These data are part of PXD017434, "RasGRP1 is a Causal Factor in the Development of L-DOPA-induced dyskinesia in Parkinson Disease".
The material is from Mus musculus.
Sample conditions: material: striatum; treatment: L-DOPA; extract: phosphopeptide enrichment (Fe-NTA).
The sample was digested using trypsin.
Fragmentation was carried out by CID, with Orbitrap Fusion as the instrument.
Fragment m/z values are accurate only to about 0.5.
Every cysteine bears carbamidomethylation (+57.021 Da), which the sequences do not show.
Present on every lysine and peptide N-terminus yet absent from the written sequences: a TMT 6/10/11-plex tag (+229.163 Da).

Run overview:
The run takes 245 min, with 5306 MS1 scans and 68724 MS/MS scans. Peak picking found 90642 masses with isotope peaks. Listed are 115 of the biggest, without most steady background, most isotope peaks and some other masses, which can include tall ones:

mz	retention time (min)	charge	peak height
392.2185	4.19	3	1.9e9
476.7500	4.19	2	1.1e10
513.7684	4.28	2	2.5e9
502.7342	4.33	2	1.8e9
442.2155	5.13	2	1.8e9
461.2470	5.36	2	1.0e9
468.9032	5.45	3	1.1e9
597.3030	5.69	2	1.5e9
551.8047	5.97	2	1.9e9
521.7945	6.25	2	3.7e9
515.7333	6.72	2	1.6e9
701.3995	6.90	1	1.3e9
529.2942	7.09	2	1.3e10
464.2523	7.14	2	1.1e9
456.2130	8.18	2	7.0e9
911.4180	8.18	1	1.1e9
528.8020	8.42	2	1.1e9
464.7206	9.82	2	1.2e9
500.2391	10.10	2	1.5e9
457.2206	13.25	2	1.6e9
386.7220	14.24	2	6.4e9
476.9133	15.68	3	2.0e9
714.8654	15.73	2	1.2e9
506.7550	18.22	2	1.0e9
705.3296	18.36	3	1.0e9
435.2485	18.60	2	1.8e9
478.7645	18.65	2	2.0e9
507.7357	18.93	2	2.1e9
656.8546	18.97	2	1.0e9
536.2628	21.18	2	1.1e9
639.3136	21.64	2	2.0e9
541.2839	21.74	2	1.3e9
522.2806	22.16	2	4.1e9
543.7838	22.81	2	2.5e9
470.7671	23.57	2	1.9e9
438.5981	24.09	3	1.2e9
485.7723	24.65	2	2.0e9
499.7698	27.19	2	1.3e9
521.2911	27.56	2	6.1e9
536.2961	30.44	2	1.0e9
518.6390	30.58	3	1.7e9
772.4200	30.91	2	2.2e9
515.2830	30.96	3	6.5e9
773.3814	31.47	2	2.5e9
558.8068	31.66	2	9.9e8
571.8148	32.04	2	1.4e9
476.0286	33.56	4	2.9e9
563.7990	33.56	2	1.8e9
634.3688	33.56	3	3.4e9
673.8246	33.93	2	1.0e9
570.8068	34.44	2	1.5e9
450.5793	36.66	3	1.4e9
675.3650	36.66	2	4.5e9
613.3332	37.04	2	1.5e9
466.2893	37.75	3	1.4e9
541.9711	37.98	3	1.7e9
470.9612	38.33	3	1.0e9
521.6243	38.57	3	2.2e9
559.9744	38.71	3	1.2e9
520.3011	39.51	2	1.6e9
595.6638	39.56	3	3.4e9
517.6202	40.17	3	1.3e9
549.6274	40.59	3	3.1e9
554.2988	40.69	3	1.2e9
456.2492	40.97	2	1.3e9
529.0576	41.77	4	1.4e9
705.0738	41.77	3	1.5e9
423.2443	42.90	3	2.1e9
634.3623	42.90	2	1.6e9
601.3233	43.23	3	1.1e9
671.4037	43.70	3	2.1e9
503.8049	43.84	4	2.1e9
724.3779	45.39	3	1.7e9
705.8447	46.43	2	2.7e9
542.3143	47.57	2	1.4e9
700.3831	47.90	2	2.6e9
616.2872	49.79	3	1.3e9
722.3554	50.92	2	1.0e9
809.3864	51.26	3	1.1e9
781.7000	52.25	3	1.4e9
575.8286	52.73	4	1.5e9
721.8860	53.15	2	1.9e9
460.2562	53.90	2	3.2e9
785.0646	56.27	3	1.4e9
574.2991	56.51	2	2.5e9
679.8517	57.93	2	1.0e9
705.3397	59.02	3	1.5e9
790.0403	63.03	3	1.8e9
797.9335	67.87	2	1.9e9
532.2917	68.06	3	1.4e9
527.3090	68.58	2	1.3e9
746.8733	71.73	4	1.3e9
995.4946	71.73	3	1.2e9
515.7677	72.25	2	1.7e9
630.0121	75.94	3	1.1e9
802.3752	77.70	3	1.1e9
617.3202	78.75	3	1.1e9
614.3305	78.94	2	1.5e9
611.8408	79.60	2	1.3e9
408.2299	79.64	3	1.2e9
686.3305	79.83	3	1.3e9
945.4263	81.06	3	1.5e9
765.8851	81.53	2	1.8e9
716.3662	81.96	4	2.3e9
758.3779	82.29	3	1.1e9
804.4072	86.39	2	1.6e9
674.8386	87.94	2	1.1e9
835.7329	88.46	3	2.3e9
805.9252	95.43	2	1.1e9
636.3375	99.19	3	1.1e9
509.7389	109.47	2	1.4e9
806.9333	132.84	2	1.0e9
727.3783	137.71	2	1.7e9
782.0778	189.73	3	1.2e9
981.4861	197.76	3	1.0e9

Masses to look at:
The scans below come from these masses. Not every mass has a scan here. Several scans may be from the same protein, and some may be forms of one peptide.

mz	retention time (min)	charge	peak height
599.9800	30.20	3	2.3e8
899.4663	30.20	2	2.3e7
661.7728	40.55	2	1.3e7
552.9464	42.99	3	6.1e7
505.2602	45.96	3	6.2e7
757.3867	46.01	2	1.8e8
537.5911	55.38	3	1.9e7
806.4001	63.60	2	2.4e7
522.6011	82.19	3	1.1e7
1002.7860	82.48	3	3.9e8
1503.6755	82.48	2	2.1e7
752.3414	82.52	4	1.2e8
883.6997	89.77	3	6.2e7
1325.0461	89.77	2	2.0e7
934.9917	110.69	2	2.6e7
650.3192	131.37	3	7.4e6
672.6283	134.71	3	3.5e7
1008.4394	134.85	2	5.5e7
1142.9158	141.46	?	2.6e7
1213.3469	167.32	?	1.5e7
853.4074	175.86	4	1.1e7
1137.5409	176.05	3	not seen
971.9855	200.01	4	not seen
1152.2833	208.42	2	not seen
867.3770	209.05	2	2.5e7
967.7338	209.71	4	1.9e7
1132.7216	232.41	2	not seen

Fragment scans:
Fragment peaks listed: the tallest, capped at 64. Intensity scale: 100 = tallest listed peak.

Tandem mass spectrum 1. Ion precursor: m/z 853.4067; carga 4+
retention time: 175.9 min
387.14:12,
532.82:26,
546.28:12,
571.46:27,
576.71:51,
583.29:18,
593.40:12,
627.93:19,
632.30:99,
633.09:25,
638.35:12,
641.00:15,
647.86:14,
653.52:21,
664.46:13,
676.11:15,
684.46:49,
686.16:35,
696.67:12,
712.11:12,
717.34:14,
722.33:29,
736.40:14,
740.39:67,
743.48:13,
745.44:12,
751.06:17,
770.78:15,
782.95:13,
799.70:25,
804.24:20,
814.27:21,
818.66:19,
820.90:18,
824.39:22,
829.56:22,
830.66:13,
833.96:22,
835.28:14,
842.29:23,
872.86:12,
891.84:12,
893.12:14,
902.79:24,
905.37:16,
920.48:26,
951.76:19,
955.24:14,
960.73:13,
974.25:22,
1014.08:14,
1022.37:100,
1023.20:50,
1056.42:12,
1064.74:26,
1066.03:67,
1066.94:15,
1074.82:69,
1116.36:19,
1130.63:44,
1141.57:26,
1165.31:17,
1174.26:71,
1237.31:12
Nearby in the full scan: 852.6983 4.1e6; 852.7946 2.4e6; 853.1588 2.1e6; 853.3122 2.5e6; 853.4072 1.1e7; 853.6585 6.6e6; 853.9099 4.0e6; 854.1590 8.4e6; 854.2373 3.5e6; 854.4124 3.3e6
ID: YIFSPGGLSESPGQLEQQPES(+79.97)PLNENQR
Confidence: 0.99
Alternatives: nothing close
Explained peaks:
546.28: y4
632.30: y10++
653.52: b3
684.46: b11++
722.33: b4-H2O
740.39: b4
974.25: y16++
1022.37: y17++
1064.74: b8
1066.03: y18++
1074.82: b18++
1130.63: y19++
1174.26: y20++

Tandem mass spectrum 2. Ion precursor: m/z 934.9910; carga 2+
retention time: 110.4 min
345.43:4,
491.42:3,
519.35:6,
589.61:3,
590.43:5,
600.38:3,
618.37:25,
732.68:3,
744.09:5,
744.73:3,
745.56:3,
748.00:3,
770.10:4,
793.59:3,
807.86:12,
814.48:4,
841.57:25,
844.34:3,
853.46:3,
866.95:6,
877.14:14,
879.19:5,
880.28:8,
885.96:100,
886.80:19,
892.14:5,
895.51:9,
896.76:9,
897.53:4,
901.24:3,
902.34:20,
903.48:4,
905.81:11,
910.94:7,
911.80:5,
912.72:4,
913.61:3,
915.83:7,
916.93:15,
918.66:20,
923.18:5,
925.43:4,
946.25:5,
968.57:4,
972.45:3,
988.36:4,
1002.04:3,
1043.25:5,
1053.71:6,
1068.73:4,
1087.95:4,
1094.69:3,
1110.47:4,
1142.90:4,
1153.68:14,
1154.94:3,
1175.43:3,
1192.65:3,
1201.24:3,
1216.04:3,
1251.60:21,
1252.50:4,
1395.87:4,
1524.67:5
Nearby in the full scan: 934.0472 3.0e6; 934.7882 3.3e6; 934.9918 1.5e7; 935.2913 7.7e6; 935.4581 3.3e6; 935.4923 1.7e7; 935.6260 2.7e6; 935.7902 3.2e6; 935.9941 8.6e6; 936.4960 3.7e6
ID: DSSVPGSPSS(+79.97)IVAK
Confidence: 0.60
Alternatives: DSSVPGS(+79.97)PSSIVAK (0.20); DSSVPGSPS(+79.97)SIVAK (0.15)
Explained peaks (first sequence):
519.35: b3
590.43: a4
600.38: b4-H2O
618.37: b4
841.57: b7-H2O
885.96: p-H3PO4++
895.51: y6-H2O
1153.68: y10-H3PO4
1192.65: b10-H2O
1251.60: y10
1252.50: y10 isotope
1395.87: b13-H3PO4
1524.67: y13

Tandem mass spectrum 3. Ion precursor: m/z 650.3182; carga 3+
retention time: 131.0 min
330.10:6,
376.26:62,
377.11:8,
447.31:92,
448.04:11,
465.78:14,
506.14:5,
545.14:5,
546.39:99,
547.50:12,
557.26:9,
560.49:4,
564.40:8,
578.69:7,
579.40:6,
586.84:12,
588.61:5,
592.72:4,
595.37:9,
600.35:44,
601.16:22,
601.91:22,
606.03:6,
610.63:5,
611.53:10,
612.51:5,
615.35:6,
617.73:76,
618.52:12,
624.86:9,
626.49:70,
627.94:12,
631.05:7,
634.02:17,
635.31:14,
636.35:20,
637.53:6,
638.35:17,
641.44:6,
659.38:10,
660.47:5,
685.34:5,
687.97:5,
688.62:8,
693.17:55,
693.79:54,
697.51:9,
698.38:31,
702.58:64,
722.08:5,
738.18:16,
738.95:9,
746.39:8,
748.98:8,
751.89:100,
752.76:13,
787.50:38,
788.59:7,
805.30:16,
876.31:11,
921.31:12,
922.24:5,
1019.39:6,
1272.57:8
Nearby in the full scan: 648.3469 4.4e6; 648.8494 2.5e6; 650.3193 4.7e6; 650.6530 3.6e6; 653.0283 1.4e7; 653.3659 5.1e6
ID: DS(+79.97)SVPGS(+79.97)PSSIVAK
Confidence: 0.70
Alternatives: DSS(+79.97)VPGS(+79.97)PSSIVAK (0.30)
Explained peaks (first sequence):
376.26: y1
377.11: y1 isotope
447.31: y2
465.78: y7++
546.39: y3
547.50: y3 isotope
600.35: b4-H3PO4
601.16: b4-H3PO4 isotope
617.73: p-H3PO4+++
626.49: y10++
641.44: y4-H2O
659.38: y4
660.47: y4 isotope
693.17: b11-H2O++
697.51: b5-H3PO4
698.38: b4
702.58: b11++
746.39: y5
751.89: b12++
787.50: b13++
921.31: b7-H3PO4
922.24: b7-H3PO4 isotope
1019.39: b7
1272.57: b10-H2O

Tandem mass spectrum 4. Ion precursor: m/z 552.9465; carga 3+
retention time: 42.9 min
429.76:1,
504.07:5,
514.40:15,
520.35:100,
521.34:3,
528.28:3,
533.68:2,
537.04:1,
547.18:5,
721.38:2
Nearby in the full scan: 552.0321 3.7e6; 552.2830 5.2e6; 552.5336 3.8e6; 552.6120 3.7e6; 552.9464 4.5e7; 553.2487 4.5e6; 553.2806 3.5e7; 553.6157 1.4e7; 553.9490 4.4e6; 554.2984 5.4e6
ID: TSS(+79.97)LTHSEEK
Confidence: 0.30
Alternatives: TS(+79.97)SLTHSEEK (0.30); TSSLT(+79.97)HSEEK (0.15); T(+79.97)SSLTHSEEK (0.15)
Explained peaks (first sequence):
520.35: p-H3PO4+++
547.18: p-H2O+++
721.38: y4

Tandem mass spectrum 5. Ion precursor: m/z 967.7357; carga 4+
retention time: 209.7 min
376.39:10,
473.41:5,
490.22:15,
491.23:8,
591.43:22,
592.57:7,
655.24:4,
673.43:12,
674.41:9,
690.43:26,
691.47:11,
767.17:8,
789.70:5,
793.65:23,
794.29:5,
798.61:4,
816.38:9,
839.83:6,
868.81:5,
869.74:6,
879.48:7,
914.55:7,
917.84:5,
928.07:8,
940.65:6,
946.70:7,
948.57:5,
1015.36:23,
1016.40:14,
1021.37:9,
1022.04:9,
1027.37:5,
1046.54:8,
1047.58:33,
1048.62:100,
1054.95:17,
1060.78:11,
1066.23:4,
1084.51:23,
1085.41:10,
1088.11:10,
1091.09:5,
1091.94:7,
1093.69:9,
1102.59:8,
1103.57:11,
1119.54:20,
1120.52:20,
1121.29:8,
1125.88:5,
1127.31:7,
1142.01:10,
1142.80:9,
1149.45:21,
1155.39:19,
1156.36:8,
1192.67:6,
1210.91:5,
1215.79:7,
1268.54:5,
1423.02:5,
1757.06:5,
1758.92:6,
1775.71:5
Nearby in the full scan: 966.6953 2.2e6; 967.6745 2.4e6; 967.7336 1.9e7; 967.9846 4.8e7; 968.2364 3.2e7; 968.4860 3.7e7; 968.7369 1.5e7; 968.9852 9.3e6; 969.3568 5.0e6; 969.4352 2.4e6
ID: LQS(+79.97)TEFSPSGSEAGSPGLQIYPYEMLVVTNK
Confidence: 0.50
Alternatives: LQST(+79.97)EFSPSGSEAGSPGLQIYPYEMLVVTNK (0.30); LQSTEFS(+79.97)PSGSEAGSPGLQIYPYEMLVVTNK (0.05)
Explained peaks (first sequence):
376.39: y1
473.41: y2-NH3
490.22: y2
591.43: y3
592.57: y3 isotope
673.43: y4-NH3
690.43: y4
691.47: y4 isotope
789.70: y5
793.65: y11++
1015.36: b6
1016.40: b6 isotope
1021.37: b18++
1047.58: y16++
1084.51: b7-H2O
1085.41: b7-H2O isotope
1091.09: y17++
1102.59: b7
1119.54: y18++
1142.01: b20++
1155.39: y19++
1268.54: b9-H2O
1423.02: y10

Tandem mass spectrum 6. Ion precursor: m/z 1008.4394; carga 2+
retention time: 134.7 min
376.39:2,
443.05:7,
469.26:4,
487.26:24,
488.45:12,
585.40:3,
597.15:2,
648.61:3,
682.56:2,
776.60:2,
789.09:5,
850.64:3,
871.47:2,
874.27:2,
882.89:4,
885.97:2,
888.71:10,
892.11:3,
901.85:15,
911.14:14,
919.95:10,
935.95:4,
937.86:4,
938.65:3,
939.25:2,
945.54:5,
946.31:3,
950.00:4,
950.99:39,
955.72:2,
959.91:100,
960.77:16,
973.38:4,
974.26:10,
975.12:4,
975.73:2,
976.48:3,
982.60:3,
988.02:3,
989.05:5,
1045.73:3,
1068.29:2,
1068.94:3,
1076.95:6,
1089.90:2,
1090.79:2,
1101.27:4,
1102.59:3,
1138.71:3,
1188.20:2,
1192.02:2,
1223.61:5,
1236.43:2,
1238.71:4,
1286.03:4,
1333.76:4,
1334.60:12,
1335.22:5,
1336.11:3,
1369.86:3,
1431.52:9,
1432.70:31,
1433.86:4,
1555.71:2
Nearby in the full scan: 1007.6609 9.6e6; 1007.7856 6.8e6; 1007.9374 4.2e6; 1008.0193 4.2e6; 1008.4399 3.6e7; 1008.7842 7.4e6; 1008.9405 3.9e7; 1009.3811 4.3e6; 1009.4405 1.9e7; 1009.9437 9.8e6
ID: STS(+79.97)PPPS(+79.97)PEVWAESR
Confidence: 0.55
Alternatives: S(+79.97)TSPPPS(+79.97)PEVWAESR (0.20); STS(+79.97)PPPSPEVWAES(+79.97)R (0.05); ST(+79.97)SPPPS(+79.97)PEVWAESR (0.05)
Explained peaks (first sequence):
487.26: b3-H3PO4 or y8++
945.54: b7-H3PO4
959.91: p-H3PO4++
973.38: y8
1236.43: y11-H3PO4
1333.76: y12-H3PO4
1334.60: y11
1431.52: y12

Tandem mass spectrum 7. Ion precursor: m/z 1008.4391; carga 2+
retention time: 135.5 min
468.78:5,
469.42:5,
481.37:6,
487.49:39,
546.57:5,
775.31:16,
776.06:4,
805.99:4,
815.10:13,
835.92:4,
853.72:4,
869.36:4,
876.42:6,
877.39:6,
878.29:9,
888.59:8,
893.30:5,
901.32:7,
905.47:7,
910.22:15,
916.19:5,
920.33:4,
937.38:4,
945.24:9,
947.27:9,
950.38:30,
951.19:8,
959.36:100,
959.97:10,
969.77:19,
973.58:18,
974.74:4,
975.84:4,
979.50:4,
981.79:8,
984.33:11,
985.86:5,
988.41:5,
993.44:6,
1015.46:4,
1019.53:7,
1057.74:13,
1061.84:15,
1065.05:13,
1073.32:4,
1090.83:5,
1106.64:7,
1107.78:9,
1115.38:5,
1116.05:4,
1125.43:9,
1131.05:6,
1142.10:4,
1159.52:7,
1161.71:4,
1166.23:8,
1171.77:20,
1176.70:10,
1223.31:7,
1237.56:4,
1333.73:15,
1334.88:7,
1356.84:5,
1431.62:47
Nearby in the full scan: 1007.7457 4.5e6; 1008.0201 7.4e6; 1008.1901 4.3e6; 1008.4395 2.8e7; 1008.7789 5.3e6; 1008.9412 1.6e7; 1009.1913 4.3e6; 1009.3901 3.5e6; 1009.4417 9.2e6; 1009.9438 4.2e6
ID: STS(+79.97)PPPS(+79.97)PEVWAESR
Confidence: 0.50
Alternatives: S(+79.97)TSPPPS(+79.97)PEVWAESR (0.25); ST(+79.97)SPPPS(+79.97)PEVWAESR (0.05)
Explained peaks (first sequence):
487.49: y8++
945.24: b7-H3PO4
959.36: p-H3PO4++
973.58: y8
974.74: y8 isotope
1015.46: a7
1237.56: y10
1333.73: y12-H3PO4
1334.88: y12-H3PO4 isotope
1431.62: y12

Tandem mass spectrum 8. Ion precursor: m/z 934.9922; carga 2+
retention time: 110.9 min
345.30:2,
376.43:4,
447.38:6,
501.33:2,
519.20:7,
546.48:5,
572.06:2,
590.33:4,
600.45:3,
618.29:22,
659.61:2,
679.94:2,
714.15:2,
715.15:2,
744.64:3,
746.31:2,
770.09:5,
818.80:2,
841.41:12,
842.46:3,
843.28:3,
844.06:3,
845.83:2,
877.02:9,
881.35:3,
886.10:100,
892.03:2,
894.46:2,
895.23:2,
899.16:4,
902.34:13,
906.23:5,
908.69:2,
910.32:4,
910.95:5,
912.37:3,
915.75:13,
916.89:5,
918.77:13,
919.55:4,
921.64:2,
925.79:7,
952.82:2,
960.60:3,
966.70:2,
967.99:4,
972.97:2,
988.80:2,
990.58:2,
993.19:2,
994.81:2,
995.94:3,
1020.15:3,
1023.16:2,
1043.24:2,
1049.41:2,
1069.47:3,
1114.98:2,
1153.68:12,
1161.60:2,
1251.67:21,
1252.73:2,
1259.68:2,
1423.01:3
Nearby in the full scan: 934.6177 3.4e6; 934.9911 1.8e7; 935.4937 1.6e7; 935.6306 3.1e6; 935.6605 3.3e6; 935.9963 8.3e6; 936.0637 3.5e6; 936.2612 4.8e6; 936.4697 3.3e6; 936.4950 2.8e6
ID: DSSVPGS(+79.97)PSSIVAK
Confidence: 0.45
Alternatives: DSSVPGSPS(+79.97)SIVAK (0.40); DSSVPGSPSS(+79.97)IVAK (0.15)
Explained peaks (first sequence):
345.30: b1
376.43: y1
447.38: y2
501.33: b3-H2O
519.20: b3
546.48: y3
590.33: a4
600.45: b4-H2O
618.29: b4
841.41: b7-H3PO4
842.46: b7-H3PO4 isotope
886.10: p-H3PO4++
1153.68: y10-H3PO4
1251.67: y10

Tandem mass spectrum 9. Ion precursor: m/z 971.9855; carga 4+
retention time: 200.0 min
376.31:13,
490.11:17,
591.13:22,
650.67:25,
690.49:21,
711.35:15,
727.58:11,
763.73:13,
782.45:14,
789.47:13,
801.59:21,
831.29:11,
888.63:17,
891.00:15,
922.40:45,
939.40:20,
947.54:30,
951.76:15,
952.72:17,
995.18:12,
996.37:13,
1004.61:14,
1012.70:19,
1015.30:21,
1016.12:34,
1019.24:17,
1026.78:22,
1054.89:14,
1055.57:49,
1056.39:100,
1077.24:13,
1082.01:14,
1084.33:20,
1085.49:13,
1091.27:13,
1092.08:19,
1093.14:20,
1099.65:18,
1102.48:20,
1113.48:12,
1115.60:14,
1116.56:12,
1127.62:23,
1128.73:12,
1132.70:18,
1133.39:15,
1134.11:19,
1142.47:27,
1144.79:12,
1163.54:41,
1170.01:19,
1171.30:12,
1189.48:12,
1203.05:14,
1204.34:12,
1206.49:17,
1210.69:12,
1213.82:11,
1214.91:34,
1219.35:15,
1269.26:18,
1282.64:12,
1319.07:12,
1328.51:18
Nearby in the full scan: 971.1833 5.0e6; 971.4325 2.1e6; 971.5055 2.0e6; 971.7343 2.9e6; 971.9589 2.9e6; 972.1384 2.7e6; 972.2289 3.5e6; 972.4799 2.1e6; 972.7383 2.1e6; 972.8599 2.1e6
ID: LQSTEFS(+79.97)PSGSEAGSPGLQIYPYEM(+15.99)LVVTNK with an M+1 precursor
Confidence: 0.30
Alternatives: LQS(+79.97)TEFSPSGSEAGSPGLQIYPYEM(+15.99)LVVTNK with an M+1 precursor (0.25); LQST(+79.97)EFSPSGSEAGSPGLQIYPYEM(+15.99)LVVTNK with an M+1 precursor (0.15); LQSTEFSPSGSEAGS(+79.97)PGLQIYPYEM(+15.99)LVVTNK with an M+1 precursor (0.10)
Explained peaks (first sequence):
376.31: y1
490.11: y2
690.49: y4
789.47: y5
801.59: y11++
922.40: y13++
947.54: p-H3PO4++++
1055.57: y16++
1093.14: b20-H3PO4++
1102.48: b7
1127.62: y18++
1163.54: y19++
1214.91: b21-H2O++

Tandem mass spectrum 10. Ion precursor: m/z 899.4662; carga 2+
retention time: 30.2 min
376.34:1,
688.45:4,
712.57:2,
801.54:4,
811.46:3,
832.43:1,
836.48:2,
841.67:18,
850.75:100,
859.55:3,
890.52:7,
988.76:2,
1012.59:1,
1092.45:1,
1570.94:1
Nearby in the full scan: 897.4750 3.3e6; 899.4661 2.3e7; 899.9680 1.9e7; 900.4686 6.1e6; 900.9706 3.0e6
ID: QRES(+79.97)VGGSPQSK
Confidence: 0.85
Alternatives: nothing close
Explained peaks:
376.34: y1
688.45: y4
712.57: b4-H3PO4
811.46: b5-H3PO4
850.75: p-H3PO4++
890.52: p-H2O++
1012.59: b8-H3PO4
1092.45: b8-H2O

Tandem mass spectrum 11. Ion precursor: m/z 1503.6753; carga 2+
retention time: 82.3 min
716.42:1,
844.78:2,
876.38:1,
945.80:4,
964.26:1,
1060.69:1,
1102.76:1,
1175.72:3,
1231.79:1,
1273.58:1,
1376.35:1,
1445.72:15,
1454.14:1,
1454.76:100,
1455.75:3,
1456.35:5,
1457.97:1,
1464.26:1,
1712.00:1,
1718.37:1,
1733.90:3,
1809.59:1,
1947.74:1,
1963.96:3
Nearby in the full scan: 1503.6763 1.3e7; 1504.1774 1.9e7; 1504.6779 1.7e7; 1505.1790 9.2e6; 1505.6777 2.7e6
ID: KGAEEEEEEEDDDS(+79.97)EEEIK
Confidence: 0.90
Alternatives: nothing close
Explained peaks:
1060.69: y7-H3PO4
1175.72: y8-H3PO4
1273.58: y8
1454.76: p-H3PO4++
1733.90: b11
1963.96: b13

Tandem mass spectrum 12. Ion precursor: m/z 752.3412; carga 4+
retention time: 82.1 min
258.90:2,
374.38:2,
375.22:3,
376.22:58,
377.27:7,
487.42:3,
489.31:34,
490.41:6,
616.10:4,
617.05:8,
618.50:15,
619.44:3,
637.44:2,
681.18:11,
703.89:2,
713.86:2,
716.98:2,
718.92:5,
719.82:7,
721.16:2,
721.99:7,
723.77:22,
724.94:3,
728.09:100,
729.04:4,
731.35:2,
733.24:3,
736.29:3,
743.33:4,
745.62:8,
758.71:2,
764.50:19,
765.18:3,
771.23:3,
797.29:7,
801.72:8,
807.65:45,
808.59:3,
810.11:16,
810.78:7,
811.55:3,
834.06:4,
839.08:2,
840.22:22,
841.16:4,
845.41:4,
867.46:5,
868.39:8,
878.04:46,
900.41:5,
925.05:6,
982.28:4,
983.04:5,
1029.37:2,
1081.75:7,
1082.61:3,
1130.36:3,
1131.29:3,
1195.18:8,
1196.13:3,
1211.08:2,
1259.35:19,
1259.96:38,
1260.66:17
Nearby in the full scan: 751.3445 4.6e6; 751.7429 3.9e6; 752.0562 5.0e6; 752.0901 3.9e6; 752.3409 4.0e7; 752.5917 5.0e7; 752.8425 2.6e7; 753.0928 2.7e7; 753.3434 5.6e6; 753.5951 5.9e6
ID: KGAEEEEEEEDDDS(+79.97)EEEIK
Confidence: 0.99
Alternatives: nothing close
Explained peaks:
376.22: y1
377.27: y1 isotope
489.31: y2
490.41: y2 isotope
618.50: y3
619.44: y3 isotope
681.18: b8++
728.09: p-H3PO4++++
745.62: b9++
810.11: b10++
867.46: b11++
925.05: b12++
1195.18: b16++
1259.96: b17++

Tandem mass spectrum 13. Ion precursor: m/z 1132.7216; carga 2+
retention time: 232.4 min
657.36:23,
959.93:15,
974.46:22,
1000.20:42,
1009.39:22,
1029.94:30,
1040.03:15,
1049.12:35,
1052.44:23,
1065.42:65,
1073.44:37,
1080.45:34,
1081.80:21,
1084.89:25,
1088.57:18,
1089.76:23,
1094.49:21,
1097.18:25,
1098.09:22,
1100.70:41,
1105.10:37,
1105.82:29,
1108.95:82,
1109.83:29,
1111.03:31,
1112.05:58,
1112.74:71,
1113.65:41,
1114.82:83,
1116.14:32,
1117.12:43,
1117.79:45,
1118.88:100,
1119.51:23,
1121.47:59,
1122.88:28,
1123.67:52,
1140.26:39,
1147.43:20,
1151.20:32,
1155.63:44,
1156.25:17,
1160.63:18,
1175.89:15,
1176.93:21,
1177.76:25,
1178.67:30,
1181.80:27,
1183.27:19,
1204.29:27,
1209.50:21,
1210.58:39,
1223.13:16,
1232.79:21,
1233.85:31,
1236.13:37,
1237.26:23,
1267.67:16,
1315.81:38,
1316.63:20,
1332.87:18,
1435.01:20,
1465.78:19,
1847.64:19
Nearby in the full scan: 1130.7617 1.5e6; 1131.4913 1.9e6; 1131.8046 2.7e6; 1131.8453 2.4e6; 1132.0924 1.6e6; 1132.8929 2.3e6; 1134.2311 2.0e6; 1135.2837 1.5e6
ID: no peptide assigned

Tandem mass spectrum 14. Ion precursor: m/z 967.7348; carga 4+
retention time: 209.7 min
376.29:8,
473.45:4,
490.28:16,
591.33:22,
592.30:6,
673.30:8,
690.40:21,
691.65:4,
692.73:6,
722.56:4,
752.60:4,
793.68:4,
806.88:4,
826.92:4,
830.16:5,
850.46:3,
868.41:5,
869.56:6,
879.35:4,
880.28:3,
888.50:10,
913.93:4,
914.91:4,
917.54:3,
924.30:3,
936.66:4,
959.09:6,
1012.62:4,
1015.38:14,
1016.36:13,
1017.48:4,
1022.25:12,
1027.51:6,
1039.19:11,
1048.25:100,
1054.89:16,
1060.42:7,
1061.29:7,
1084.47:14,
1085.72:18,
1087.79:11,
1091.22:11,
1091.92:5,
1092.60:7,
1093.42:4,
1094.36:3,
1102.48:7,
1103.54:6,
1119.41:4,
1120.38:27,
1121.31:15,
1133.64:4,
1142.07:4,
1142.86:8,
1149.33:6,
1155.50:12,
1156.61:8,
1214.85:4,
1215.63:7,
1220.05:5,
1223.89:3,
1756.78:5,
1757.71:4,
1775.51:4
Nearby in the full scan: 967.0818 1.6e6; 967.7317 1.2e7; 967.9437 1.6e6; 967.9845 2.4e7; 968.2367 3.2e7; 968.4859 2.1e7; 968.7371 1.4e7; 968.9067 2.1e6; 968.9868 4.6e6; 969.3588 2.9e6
ID: LQS(+79.97)TEFSPSGSEAGSPGLQIYPYEMLVVTNK
Confidence: 0.55
Alternatives: LQST(+79.97)EFSPSGSEAGSPGLQIYPYEMLVVTNK (0.30)
Explained peaks (first sequence):
376.29: y1
490.28: y2
591.33: y3
592.30: y3 isotope
673.30: y4-NH3
690.40: y4
868.41: b5
913.93: y13++
917.54: b6-H3PO4
1012.62: b18-H2O++
1015.38: b6
1084.47: b7-H2O
1085.72: b19++
1091.22: y17++
1102.48: b7
1103.54: b7 isotope
1142.07: b20++
1155.50: y19++
1756.78: b15-H2O

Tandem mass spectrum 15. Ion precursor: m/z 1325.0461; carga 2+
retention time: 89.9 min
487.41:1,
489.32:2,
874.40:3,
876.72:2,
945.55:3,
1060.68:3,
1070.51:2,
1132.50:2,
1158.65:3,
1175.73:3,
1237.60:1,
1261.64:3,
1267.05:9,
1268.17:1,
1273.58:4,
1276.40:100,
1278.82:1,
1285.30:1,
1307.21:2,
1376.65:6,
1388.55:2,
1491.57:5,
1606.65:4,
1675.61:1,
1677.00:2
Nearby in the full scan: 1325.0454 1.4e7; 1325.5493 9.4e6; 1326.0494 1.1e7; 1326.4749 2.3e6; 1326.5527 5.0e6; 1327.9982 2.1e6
Against scan 11, the neutral mass is about 357.26 Da lighter. The peaks in common include scan 11's y8. Shifted by that mass: scan 11's b11 to 1376.65 (b10 here), b13 to 1606.65 (b12 here).
ID: GAEEEEEEEDDDS(+79.97)EEEIK
Confidence: 0.99
Alternatives: nothing close
Explained peaks:
489.32: y2
874.40: b6
945.55: y6-H3PO4
1060.68: y7-H3PO4
1132.50: b8
1158.65: y7
1175.73: y8-H3PO4
1261.64: b9
1273.58: y8
1276.40: p-H3PO4++
1376.65: b10
1491.57: b11
1606.65: b12
1675.61: b13-H3PO4

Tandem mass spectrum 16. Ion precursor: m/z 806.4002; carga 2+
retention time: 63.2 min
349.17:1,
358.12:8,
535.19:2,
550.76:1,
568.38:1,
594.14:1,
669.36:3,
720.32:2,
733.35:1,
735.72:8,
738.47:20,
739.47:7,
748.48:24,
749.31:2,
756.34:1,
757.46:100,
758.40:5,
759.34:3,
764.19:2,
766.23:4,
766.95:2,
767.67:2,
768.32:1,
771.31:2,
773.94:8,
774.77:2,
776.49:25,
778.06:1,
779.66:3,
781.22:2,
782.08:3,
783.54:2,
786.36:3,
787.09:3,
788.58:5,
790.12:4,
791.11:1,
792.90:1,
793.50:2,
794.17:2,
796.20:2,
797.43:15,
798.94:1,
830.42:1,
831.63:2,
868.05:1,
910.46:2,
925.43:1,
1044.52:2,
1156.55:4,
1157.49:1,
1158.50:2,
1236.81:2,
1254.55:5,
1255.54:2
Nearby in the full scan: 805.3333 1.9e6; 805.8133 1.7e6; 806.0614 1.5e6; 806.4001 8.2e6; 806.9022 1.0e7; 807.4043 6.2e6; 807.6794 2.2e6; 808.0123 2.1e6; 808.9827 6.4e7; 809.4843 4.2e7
ID: QPLTSPGS(+79.97)VSSSR
Confidence: 0.75
Alternatives: QPLTS(+79.97)PGSVSSSR (0.20)
Explained peaks (first sequence):
358.12: b1
669.36: b4
738.47: b5-H2O
757.46: p-H3PO4++
797.43: p-H2O++
1156.55: y12-H3PO4
1254.55: y12
1255.54: y12 isotope

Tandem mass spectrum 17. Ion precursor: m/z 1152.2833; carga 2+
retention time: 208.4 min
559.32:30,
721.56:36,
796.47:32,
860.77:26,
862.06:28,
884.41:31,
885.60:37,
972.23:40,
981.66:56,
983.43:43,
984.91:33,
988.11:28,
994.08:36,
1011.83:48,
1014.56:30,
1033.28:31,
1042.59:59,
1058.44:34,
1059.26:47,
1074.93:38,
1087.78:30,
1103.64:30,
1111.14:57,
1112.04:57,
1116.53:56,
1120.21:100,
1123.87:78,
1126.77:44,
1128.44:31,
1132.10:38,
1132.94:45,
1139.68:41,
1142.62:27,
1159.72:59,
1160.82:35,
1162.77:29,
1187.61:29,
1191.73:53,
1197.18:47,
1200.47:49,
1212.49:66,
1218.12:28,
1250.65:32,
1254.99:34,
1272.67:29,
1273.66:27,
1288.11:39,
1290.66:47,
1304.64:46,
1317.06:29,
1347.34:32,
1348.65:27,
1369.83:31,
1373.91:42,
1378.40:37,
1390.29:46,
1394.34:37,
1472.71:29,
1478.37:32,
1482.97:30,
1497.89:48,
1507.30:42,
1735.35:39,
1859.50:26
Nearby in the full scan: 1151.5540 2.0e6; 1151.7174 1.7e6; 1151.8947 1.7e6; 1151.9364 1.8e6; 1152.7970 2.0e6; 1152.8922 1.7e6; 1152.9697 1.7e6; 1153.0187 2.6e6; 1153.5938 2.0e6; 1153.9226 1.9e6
ID: no confident match

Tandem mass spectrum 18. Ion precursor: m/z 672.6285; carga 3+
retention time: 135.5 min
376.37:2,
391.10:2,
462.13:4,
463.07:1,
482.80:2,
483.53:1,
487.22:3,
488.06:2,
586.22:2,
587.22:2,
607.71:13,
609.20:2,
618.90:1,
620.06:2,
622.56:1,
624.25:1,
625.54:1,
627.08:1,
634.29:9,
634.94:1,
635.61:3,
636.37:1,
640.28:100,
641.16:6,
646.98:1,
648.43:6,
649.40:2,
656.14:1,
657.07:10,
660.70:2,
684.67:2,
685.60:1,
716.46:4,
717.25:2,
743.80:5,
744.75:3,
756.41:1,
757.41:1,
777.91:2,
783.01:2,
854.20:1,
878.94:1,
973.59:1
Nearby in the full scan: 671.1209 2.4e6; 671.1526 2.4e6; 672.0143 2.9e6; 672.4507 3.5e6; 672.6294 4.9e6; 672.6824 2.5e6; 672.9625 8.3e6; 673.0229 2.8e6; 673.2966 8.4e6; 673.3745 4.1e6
ID: STS(+79.97)PPPS(+79.97)PEVWAESR
Confidence: 0.65
Alternatives: S(+79.97)TSPPPS(+79.97)PEVWAESR (0.10); ST(+79.97)SPPPS(+79.97)PEVWAESR (0.10)
Explained peaks (first sequence):
391.10: y3
462.13: y4
463.07: y4 isotope
640.28: p-H3PO4+++
648.43: y5
649.40: y5 isotope
716.46: y12++
777.91: b11++

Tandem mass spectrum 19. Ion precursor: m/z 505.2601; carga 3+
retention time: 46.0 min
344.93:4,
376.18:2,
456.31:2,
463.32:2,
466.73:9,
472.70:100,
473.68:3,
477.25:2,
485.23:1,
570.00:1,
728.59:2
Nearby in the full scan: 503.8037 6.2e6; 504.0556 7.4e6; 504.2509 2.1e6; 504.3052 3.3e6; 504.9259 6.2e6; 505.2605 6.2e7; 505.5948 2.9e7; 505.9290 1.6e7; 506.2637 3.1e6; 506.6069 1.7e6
ID: ESVGGS(+79.97)PQSK
Confidence: 0.95
Alternatives: nothing close
Explained peaks:
344.93: y4++
463.32: y2
472.70: p-H3PO4+++
477.25: b8-H3PO4++
728.59: b6-H3PO4

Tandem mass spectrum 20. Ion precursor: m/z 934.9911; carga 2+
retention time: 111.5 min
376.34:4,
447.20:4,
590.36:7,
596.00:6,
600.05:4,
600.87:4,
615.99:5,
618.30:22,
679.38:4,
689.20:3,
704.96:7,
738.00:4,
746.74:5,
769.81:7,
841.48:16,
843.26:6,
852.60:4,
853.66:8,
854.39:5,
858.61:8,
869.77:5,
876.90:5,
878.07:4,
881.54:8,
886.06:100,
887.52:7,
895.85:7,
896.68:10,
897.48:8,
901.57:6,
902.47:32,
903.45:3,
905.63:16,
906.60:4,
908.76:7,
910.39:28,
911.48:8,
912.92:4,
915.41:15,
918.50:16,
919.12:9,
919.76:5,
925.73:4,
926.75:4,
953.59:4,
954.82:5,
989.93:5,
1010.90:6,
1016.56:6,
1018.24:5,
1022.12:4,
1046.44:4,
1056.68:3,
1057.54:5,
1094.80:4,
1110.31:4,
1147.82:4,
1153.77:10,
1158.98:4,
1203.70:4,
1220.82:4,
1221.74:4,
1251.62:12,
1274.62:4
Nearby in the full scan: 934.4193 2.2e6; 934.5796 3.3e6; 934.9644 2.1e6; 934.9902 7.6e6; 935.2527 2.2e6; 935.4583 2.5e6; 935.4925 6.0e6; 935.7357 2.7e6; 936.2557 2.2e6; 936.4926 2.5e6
ID: DSSVPGS(+79.97)PSSIVAK
Confidence: 0.45
Alternatives: DSSVPGSPS(+79.97)SIVAK (0.25); DSSVPGSPSS(+79.97)IVAK (0.20)
Explained peaks (first sequence):
376.34: y1
447.20: y2
590.36: a4
618.30: b4
841.48: b7-H3PO4
886.06: p-H3PO4++
1056.68: y9-H3PO4
1153.77: y10-H3PO4
1251.62: y10

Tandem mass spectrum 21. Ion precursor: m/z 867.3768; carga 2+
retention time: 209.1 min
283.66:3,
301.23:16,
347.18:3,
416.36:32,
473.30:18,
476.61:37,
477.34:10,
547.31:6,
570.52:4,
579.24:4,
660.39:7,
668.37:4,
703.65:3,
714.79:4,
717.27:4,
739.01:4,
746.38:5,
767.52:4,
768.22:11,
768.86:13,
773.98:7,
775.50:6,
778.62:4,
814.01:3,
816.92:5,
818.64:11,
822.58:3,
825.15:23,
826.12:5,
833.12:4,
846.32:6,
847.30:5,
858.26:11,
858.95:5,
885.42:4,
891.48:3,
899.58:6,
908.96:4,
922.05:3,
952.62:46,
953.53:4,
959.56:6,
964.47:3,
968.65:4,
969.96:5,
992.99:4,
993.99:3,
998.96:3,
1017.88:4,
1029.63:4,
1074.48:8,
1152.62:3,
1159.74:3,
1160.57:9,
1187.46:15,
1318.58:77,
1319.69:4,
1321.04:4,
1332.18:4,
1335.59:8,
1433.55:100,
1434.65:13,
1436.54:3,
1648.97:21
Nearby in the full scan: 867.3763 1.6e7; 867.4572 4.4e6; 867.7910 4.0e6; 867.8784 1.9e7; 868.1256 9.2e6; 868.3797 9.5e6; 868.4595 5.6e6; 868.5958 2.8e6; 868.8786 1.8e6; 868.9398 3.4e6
ID: MFGS(+79.97)NLDLMDPGQ
Confidence: 0.99
Alternatives: nothing close
Explained peaks:
301.23: y3
416.36: y4
660.39: y6
775.50: y7
818.64: p-H3PO4++
846.32: b5
858.26: p-H2O++
959.56: b6
1074.48: b7
1152.62: y10-NH3
1187.46: b8
1318.58: b9
1319.69: b9 isotope
1335.59: b10-H3PO4
1433.55: b10
1434.65: b10 isotope

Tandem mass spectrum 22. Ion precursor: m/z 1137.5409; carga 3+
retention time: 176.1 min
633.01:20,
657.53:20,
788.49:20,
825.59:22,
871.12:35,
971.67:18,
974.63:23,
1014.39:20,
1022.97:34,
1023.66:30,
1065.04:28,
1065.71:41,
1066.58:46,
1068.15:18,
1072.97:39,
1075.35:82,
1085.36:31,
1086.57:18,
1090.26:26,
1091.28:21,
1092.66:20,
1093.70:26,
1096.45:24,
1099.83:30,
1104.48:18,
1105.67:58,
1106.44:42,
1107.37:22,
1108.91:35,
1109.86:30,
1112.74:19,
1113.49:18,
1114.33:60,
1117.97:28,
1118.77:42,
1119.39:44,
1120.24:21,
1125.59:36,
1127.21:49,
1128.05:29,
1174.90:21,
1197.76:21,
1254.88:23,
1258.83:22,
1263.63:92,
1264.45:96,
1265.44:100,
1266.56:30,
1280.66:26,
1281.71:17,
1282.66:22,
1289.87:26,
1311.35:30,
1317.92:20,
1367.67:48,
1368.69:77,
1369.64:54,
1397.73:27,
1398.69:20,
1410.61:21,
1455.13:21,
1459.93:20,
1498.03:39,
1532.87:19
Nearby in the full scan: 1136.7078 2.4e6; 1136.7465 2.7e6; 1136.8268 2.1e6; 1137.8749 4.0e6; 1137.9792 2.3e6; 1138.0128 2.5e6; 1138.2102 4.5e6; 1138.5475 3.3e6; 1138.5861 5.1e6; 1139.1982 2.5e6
ID: YIFSPGGLSESPGQLEQQPES(+79.97)PLNENQR
Confidence: 0.55
Alternatives: nothing close
Explained peaks:
825.59: b14++
1065.71: b18-H2O++ or y18++
1114.33: b19-H2O++
1263.63: y10
1280.66: b10
1281.71: b10 isotope
1367.67: b11
1498.03: b25++

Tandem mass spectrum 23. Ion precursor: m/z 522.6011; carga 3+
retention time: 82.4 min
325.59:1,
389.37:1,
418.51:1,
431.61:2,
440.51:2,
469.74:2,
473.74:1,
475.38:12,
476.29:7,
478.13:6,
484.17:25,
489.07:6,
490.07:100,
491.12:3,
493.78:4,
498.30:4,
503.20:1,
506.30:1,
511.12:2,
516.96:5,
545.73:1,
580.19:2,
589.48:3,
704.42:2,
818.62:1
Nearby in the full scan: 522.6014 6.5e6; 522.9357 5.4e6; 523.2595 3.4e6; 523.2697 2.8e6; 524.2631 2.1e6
ID: HTS(+79.97)LNDLSLTR
Confidence: 0.60
Alternatives: HT(+79.97)SLNDLSLTR (0.35)
Explained peaks (first sequence):
490.07: p-H3PO4+++
516.96: p-H2O+++
704.42: y6

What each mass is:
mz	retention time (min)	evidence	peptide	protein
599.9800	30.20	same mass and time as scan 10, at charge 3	QRES(+79.97)VGGSPQSK	Dmtn
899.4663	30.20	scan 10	QRES(+79.97)VGGSPQSK	Dmtn
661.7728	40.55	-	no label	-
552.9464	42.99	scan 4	TSS(+79.97)LTHSEEK (site uncertain)	Ranbp3
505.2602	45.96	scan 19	ESVGGS(+79.97)PQSK	Dmtn
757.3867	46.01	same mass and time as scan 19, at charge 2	ESVGGS(+79.97)PQSK	Dmtn
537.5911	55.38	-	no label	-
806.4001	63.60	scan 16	QPLTSPGS(+79.97)VSSSR (site uncertain)	Dmtn
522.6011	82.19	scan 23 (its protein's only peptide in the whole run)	HTS(+79.97)LNDLSLTR (site uncertain)	Jakmip1 (rests on one peptide)
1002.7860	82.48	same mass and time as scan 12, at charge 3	KGAEEEEEEEDDDS(+79.97)EEEIK	Dmtn
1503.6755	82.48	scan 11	KGAEEEEEEEDDDS(+79.97)EEEIK	Dmtn
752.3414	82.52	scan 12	KGAEEEEEEEDDDS(+79.97)EEEIK	Dmtn
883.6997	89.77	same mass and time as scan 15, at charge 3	GAEEEEEEEDDDS(+79.97)EEEIK	Dmtn
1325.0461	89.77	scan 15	GAEEEEEEEDDDS(+79.97)EEEIK	Dmtn
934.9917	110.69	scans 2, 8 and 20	DSSVPGSPSS(+79.97)IVAK (site uncertain)	Dmtn
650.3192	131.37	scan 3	DS(+79.97)SVPGS(+79.97)PSSIVAK (site uncertain)	Dmtn
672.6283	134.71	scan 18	STS(+79.97)PPPS(+79.97)PEVWAESR (site uncertain)	Dmtn
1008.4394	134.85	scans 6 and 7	STS(+79.97)PPPS(+79.97)PEVWAESR (site uncertain)	Dmtn
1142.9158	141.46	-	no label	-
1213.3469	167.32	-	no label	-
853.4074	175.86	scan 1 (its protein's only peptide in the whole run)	YIFSPGGLSESPGQLEQQPES(+79.97)PLNENQR	Tyro3 (rests on one peptide)
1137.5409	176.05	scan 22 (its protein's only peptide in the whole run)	YIFSPGGLSESPGQLEQQPES(+79.97)PLNENQR (uncertain)	Tyro3, if the peptide is right (rests on one peptide)
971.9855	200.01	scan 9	LQSTEFS(+79.97)PSGSEAGSPGLQIYPYEM(+15.99)LVVTNK with an M+1 precursor (only a guess)	a variant or close relative of Dmtn, if the peptide is right
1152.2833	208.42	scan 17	no label	-
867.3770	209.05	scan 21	MFGS(+79.97)NLDLMDPGQ	Prkar2a
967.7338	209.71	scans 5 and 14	LQS(+79.97)TEFSPSGSEAGSPGLQIYPYEMLVVTNK (site uncertain)	a variant or close relative of Dmtn
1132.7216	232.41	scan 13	no label	-

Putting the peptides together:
- Scans 2, 3, 5, 6, 7, 8, 10, 11, 12, 14, 15, 16, 18, 19 and 20: 8 peptides of Dematin (Dmtn, Q9WV69) or of its close relatives. Scan 9 may belong here too.